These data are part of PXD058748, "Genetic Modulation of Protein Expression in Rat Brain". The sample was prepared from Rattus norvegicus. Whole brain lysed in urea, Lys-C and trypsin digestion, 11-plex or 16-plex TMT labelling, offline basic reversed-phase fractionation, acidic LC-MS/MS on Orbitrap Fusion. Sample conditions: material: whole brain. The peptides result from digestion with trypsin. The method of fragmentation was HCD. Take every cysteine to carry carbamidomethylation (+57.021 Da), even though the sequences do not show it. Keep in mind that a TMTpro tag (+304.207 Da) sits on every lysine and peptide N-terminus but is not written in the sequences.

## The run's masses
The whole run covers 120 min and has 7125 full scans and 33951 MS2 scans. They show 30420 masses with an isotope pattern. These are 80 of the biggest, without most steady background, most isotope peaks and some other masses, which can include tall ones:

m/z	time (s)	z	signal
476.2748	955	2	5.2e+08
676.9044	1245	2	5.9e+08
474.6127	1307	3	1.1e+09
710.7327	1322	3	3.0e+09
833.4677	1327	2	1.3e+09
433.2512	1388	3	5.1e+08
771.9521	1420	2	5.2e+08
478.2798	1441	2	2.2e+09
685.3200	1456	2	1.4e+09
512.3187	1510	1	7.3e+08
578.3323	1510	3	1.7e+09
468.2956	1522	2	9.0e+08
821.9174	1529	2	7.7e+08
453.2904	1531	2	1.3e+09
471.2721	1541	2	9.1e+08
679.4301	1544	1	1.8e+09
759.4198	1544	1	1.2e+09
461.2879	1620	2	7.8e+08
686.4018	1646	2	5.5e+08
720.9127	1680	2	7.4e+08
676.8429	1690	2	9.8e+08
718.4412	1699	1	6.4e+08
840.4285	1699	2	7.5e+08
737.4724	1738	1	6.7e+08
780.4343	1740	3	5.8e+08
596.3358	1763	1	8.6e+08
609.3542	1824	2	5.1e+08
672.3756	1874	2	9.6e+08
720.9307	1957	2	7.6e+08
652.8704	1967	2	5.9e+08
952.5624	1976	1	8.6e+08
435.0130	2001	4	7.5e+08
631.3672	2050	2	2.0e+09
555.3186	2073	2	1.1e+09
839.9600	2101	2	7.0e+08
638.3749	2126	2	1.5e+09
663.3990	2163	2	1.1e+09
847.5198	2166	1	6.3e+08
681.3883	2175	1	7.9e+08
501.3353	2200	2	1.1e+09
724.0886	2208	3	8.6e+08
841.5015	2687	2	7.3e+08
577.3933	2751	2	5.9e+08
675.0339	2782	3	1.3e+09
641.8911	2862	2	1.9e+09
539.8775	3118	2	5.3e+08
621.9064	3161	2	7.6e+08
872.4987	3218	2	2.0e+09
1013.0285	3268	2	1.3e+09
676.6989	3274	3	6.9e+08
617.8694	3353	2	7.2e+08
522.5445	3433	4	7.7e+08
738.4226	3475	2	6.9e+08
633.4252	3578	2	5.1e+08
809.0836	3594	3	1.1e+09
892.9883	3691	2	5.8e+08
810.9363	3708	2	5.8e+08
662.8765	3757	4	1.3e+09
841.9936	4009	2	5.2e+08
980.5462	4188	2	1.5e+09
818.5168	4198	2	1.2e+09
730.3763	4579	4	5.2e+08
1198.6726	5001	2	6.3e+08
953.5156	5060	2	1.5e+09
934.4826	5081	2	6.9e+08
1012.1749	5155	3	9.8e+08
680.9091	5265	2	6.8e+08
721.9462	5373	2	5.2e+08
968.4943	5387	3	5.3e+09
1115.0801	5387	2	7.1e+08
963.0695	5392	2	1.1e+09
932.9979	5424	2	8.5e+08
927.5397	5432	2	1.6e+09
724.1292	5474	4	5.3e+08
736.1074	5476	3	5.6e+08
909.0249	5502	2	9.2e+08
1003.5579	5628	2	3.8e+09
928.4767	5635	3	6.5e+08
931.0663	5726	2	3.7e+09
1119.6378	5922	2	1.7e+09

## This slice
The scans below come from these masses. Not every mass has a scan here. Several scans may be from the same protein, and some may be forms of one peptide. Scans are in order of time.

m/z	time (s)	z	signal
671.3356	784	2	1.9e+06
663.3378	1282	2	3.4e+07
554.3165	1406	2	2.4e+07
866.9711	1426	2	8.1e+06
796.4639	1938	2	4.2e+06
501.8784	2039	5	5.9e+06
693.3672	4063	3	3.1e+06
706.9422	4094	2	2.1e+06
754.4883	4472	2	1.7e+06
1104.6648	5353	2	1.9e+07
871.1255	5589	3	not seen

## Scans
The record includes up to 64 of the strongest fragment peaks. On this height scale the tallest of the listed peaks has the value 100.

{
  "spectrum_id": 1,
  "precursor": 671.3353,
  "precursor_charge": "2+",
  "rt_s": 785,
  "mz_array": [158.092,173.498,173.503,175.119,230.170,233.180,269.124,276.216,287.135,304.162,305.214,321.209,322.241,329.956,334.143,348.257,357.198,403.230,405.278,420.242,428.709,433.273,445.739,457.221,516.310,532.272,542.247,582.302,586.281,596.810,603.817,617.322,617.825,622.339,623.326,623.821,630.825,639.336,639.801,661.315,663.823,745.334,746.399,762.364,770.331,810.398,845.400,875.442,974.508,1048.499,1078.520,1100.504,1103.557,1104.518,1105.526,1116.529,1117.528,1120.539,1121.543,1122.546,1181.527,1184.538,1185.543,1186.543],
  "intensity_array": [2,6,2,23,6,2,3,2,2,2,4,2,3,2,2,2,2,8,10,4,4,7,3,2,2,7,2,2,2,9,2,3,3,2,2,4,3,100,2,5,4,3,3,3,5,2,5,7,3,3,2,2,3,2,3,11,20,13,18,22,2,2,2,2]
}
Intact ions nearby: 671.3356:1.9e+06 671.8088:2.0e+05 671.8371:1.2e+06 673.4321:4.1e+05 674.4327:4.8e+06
Candidate sequences: {"QM[+15.9949]TEEVER": "99%"}
Source protein: Mitofusin-2 (Mfn2, Q8R500)
Assigned peaks: 158.092 y1-NH3 | 175.119 y1 | 287.135 y2-NH3 | 304.162 y2 | 305.214 tag ion | 403.230 y3 | 405.278 a1 | 433.273 b1 | 516.310 b2-CH4SO | 532.272 y4 | 639.336 precursor-CH4SO^2+ | 661.315 y5 | 745.334 y6-NH3 | 746.399 b4-CH4SO | 762.364 y6 | 810.398 b4 | 845.400 y7-CH4SO | 875.442 b5-CH4SO | 974.508 b6-CH4SO | 1103.557 b7-CH4SO

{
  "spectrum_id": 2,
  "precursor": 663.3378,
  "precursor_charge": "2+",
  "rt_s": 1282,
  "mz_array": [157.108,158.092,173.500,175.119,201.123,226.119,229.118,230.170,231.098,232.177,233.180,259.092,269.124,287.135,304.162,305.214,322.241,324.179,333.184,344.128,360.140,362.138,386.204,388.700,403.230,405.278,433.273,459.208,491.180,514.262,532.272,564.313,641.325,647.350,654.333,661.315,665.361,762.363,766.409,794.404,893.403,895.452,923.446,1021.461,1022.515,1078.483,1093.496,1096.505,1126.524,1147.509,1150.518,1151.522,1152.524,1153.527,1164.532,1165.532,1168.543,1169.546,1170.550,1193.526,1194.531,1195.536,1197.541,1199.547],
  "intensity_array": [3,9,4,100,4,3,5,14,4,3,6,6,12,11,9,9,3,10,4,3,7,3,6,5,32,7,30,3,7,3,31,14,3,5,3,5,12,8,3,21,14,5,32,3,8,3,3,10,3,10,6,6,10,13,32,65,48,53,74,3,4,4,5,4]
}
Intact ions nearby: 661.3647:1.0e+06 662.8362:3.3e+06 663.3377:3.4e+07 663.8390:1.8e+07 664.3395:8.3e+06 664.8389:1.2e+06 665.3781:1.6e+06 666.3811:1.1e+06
Compared with scan 1, this peptide measures about 15.99 Da lighter. The peaks in common include that scan's b1, y1, y2, y3, y4, y5 and y6. Moved by the same mass: that scan's b4 to 794.404.
Candidate sequences: {"QMTEEVER": "99%"}
Source protein: Mitofusin-2 (Mfn2, Q8R500)
Assigned peaks: 157.108 y1-H2O | 158.092 y1-NH3 | 175.119 y1 | 201.123 int EV-CO | 229.118 int EV | 231.098 int TE | 259.092 int EE | 287.135 y2-NH3 | 304.162 y2 | 305.214 tag ion | 344.128 int MTE-H2O | 360.140 int TEE | 362.138 int MTE | 386.204 y3-NH3 | 403.230 y3 | 405.278 a1 | 433.273 b1 | 459.208 int TEEV | 491.180 int MTEE | 514.262 y4-H2O | 532.272 y4 | 564.313 b2 | 647.350 b3-H2O | 654.333 precursor-H2O^2+ | 661.315 y5 | 665.361 b3 | 762.363 y6 | 766.409 a4 | 794.404 b4 | 893.403 y7 | 895.452 a5 | 923.446 b5 | 1022.515 b6

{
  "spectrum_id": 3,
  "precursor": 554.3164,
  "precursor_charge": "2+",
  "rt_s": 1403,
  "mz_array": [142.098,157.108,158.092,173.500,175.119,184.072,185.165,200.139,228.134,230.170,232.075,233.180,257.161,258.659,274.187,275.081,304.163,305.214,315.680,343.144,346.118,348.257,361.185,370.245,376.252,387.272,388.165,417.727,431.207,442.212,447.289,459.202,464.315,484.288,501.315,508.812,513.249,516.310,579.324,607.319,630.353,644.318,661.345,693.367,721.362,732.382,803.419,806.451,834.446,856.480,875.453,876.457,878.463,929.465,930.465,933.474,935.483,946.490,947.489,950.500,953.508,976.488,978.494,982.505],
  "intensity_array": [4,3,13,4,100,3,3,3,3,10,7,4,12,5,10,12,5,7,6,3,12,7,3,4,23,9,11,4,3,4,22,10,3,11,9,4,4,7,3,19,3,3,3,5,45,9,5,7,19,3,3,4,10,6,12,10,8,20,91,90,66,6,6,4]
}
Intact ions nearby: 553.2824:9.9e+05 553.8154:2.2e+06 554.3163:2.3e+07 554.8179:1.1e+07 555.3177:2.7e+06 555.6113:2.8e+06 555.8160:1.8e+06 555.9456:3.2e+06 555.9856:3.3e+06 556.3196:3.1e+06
Candidate sequences: {"AACNLVR": "99%"}
Source protein: ATP-dependent 6-phosphofructokinase, platelet type (Pfkp, P47860)
Assigned peaks: 157.108 y1-H2O | 158.092 y1-NH3 | 175.119 y1 | 257.161 y2-NH3 | 274.187 y2 | 305.214 tag ion | 346.118 int ACN | 348.257 a1 | 370.245 y3-NH3 | 376.252 b1 | 387.272 y3 | 388.165 int CNL | 447.289 b2 | 459.202 int ACNL | 484.288 y4-NH3 | 501.315 y4 | 579.324 a3 | 607.319 b3 | 644.318 y5-NH3 | 661.345 y5 | 693.367 a4 | 721.362 b4 | 732.382 y6 | 806.451 a5 | 834.446 b5

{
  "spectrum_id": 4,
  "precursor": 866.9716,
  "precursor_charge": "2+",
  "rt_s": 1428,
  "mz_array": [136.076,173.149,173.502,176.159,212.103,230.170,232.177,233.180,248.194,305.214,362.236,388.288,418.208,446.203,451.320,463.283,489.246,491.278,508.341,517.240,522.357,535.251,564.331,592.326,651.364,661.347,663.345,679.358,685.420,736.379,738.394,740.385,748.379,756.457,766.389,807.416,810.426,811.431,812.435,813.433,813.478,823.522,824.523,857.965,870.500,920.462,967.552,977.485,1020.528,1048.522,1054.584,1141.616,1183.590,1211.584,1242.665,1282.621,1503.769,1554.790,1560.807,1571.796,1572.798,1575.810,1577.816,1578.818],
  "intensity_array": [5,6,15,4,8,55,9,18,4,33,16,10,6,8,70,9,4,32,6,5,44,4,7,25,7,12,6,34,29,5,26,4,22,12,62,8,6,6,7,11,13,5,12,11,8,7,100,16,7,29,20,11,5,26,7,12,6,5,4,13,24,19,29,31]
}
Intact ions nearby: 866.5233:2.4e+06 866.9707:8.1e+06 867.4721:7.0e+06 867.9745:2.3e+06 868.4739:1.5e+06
Candidate sequences: {"GETSSPGGAYAK": "99%"}
Source protein: G-protein coupled receptor-associated sorting protein 1 (Gprasp1, Q920R4)
Assigned peaks: 136.076 Imm-Y | 212.103 int PGG | 305.214 tag ion | 362.236 b1 | 446.203 int PGGAY | 451.320 y1 | 463.283 a2 | 491.278 b2 | 517.240 int PGGAYA | 522.357 y2 | 564.331 a3 | 592.326 b3 | 651.364 a4 | 661.347 b4-H2O | 679.358 b4 | 685.420 y3 | 738.394 a5 | 748.379 b5-H2O | 756.457 y4 | 766.389 b5 | 813.478 y5 | 857.965 precursor-H2O^2+ | 870.500 y6 | 920.462 b7 | 967.552 y7 | 977.485 b8 | 1020.528 a9 | 1048.522 b9 | 1054.584 y8 | 1141.616 y9 | 1183.590 a10 | 1211.584 b10 | 1242.665 y10 | 1282.621 b11

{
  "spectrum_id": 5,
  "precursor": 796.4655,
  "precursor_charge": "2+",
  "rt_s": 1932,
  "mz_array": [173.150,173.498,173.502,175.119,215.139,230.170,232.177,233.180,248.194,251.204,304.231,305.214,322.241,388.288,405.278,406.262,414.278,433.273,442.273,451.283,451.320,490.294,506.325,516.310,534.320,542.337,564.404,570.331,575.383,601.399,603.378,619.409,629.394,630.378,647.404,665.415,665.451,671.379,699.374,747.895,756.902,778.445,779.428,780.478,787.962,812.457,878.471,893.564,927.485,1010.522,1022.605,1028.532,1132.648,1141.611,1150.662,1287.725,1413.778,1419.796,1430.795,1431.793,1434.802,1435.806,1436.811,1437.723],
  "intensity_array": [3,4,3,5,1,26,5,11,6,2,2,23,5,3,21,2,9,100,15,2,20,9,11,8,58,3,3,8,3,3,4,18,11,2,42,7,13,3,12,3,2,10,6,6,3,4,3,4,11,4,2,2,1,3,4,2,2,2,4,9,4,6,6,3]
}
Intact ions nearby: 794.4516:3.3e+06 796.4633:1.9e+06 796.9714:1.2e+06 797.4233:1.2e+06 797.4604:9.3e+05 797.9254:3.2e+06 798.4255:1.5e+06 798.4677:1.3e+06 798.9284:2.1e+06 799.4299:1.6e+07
Candidate sequences: {"HQELDTLK": "99%"}
Source protein: Vacuolar protein sorting-associated protein 16 homolog (Vps16, A6HQ90)
Assigned peaks: 305.214 tag ion | 414.278 a1 | 442.273 b1 | 451.320 y1 | 542.337 a2 | 564.404 y2 | 570.331 b2 | 665.451 y3 | 671.379 a3 | 699.374 b3 | 780.478 y4 | 787.962 precursor-NH3^2+ | 812.457 b4 | 893.564 y5 | 927.485 b5 | 1010.522 b6-H2O | 1022.605 y6 | 1028.532 b6 | 1132.648 y7-H2O | 1141.611 b7 | 1150.662 y7

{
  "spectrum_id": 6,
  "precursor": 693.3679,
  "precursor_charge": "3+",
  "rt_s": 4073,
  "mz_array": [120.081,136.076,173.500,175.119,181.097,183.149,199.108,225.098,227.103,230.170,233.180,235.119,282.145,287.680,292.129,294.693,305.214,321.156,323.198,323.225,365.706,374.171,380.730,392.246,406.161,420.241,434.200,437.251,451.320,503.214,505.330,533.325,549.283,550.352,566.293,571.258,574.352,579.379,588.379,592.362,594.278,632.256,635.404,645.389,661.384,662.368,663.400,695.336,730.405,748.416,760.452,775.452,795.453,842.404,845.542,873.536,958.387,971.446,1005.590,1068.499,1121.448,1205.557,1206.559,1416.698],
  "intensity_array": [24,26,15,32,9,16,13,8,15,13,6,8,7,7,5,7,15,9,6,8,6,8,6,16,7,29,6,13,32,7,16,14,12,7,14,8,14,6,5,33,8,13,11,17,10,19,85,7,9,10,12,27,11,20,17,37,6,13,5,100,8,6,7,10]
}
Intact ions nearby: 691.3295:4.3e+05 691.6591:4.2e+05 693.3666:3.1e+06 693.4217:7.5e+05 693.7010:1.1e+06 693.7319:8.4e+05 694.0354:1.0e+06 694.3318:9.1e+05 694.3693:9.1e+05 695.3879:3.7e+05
Candidate sequences: {"SLSAPLHPEFEEVYR": "99%"}
Source protein: Coiled-coil domain containing 92 (Ccdc92, A0ABK0LGU1)
Assigned peaks: 120.081 Imm-F | 136.076 Imm-Y | 175.119 y1 | 199.108 int PE-CO | 227.103 int PE | 235.119 int HP | 305.214 tag ion | 321.156 y2-NH3 | 374.171 int PEF | 392.246 b1 | 406.161 int EFE | 437.251 y3 | 503.214 int PEFE | 505.330 b2 | 566.293 y4 | 574.352 b3-H2O | 592.362 b3 | 594.278 y9-H2O^2+ | 632.256 int PEFEE | 635.404 a4 | 645.389 b4-H2O | 663.400 b4 | 695.336 y5 | 760.452 b5 | 842.404 y6 | 845.542 a6 | 873.536 b6 | 971.446 y7 | 1068.499 y8 | 1205.557 y9 | 1206.559 y9 isotope

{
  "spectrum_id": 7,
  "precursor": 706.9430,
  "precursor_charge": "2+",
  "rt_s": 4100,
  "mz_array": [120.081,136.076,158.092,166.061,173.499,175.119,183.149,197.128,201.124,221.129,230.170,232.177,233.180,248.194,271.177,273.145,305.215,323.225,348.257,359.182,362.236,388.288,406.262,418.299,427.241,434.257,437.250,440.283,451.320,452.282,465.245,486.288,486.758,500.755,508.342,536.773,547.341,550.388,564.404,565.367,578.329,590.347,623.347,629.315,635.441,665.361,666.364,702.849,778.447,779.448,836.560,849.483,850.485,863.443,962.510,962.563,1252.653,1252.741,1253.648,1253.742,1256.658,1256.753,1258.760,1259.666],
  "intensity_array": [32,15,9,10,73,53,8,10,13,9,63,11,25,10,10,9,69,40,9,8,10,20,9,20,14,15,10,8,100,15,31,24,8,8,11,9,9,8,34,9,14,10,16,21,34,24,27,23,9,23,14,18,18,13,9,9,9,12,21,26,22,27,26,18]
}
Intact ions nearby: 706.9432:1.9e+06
Candidate sequences: {"CISIALK": "98%"}
Source protein: DnaJ (Hsp40) homolog, subfamily B, member 12 (Dnajb12, Q5FVC4)
Assigned peaks: 305.215 tag ion | 437.250 a1 | 451.320 y1 | 465.245 b1 | 564.404 y2 | 578.329 b2 | 635.441 y3 | 665.361 b3 | 778.447 b4 | 849.483 b5 | 850.485 b5 isotope | 962.563 b6

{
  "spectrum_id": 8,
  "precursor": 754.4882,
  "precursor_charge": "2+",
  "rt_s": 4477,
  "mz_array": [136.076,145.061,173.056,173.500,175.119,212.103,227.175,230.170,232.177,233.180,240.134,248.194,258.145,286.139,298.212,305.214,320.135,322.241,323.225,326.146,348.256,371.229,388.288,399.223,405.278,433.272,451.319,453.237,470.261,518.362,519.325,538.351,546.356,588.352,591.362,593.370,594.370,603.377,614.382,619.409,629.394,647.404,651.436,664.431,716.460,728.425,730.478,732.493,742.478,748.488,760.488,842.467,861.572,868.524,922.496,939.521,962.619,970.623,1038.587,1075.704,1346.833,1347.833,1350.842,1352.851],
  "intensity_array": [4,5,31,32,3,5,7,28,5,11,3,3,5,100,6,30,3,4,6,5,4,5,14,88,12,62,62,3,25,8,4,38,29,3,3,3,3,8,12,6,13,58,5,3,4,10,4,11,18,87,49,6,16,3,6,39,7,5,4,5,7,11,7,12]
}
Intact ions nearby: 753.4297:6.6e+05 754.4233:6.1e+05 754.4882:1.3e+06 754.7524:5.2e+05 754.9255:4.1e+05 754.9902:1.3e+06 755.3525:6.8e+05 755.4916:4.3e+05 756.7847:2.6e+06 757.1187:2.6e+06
Candidate sequences: {"QLTLPISK": "99%"}
Source protein: Protein RFT1 homolog (Rft1, D4A6W4)
Assigned peaks: 305.214 tag ion | 405.278 a1 | 433.272 b1 | 451.319 y1 | 518.362 a2 | 538.351 y2 | 546.356 b2 | 619.409 a3 | 629.394 b3-H2O | 647.404 b3 | 651.436 y3 | 730.478 y4-H2O | 732.493 a4 | 742.478 b4-H2O | 748.488 y4 | 760.488 b4 | 861.572 y5 | 962.619 y6 | 970.623 b6 | 1075.704 y7

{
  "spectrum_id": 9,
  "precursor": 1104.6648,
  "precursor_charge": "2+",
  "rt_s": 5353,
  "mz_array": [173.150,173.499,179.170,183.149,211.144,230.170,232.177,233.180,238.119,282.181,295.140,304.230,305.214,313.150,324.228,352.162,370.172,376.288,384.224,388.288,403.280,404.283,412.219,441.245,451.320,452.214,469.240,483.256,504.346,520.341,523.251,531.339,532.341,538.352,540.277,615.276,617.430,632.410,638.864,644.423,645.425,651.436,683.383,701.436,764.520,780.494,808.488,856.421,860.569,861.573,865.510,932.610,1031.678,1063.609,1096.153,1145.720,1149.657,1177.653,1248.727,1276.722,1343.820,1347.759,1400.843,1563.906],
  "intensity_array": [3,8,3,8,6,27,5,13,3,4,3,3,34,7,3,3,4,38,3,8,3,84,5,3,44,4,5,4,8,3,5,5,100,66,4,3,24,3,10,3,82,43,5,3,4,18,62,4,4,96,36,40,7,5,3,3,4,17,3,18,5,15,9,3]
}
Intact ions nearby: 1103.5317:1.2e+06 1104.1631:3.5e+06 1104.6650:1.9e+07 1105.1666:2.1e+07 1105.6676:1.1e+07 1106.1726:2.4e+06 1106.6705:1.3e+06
Candidate sequences: {"VQLYGPTNVAPIISK": "99%"}
Source protein: Copine-7 (Cpne7, H1UBN0)
Assigned peaks: 183.149 int PI-CO | 211.144 int PI | 282.181 int API | 295.140 int PTN-H2O | 305.214 tag ion | 313.150 int PTN | 324.228 int PII | 370.172 int GPTN | 376.288 a1 | 404.283 b1 | 412.219 int PTNV | 451.320 y1 | 483.256 int PTNVA | 504.346 a2 | 520.341 y2-H2O | 532.341 b2 | 538.352 y2 | 617.430 a3 | 645.425 b3 | 651.436 y3 | 764.520 y4 | 780.494 a4 | 808.488 b4 | 861.573 y5 | 865.510 b5 | 932.610 y6 | 1031.678 y7 | 1063.609 b7 | 1096.153 precursor-NH3^2+ | 1145.720 y8 | 1149.657 a8 | 1177.653 b8 | 1248.727 a9 | 1276.722 b9 | 1343.820 y10 | 1347.759 b10 | 1400.843 y11 | 1563.906 y12

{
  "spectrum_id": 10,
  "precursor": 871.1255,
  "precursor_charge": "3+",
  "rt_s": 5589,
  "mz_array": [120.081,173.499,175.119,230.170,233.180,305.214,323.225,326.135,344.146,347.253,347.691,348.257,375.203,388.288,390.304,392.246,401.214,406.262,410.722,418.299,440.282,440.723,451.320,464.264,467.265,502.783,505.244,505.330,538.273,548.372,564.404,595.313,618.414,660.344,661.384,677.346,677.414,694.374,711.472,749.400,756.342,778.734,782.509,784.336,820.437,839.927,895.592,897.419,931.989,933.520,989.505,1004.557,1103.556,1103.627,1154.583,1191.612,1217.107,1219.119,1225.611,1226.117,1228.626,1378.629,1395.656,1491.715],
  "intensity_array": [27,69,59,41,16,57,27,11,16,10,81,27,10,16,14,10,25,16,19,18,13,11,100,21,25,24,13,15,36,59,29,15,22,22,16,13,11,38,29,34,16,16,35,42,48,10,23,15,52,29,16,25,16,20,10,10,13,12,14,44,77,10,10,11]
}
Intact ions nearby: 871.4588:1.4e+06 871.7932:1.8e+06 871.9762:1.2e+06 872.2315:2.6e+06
Candidate sequences: {"TVEDAIAVLSVAEEADRHPER": "99%"}
Source protein: Uncharacterized protein RGD1310931_predicted (Ccdc124, A6K9Y9)
Assigned peaks: 175.119 y1 | 305.214 tag ion | 326.135 int VED-H2O | 344.146 int VED | 347.691 y5^2+ | 401.214 y3 | 406.262 b1 | 440.723 y7^2+ | 505.244 y8^2+ | 505.330 b2 | 538.273 y4 | 677.346 y5-NH3 | 694.374 y5 | 749.400 b4 | 820.437 b5 | 839.927 y15^2+ | 931.989 y17^2+ | 933.520 b6 | 989.505 y18^2+ | 1004.557 b7 | 1103.556 y20^2+ | 1103.627 b8 | 1219.119 b20^2+ | 1378.629 y12-NH3 | 1395.656 y12 | 1491.715 y13-NH3

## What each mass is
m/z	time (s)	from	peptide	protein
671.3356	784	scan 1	QM[+15.9949]TEEVER	Mfn2
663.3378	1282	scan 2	QMTEEVER	Mfn2
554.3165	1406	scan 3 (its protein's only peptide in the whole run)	AACNLVR	Pfkp (rests on one peptide)
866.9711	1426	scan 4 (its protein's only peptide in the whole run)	GETSSPGGAYAK	Gprasp1 (rests on one peptide)
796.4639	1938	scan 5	HQELDTLK	Vps16
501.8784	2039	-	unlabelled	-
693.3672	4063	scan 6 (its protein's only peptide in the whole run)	SLSAPLHPEFEEVYR	Ccdc92 (rests on one peptide)
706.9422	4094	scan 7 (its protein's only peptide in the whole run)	CISIALK	Dnajb12 (rests on one peptide)
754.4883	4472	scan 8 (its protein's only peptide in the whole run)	QLTLPISK	Rft1 (rests on one peptide)
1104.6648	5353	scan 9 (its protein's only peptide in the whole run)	VQLYGPTNVAPIISK	Cpne7 (rests on one peptide)
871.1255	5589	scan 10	TVEDAIAVLSVAEEADRHPER	Ccdc124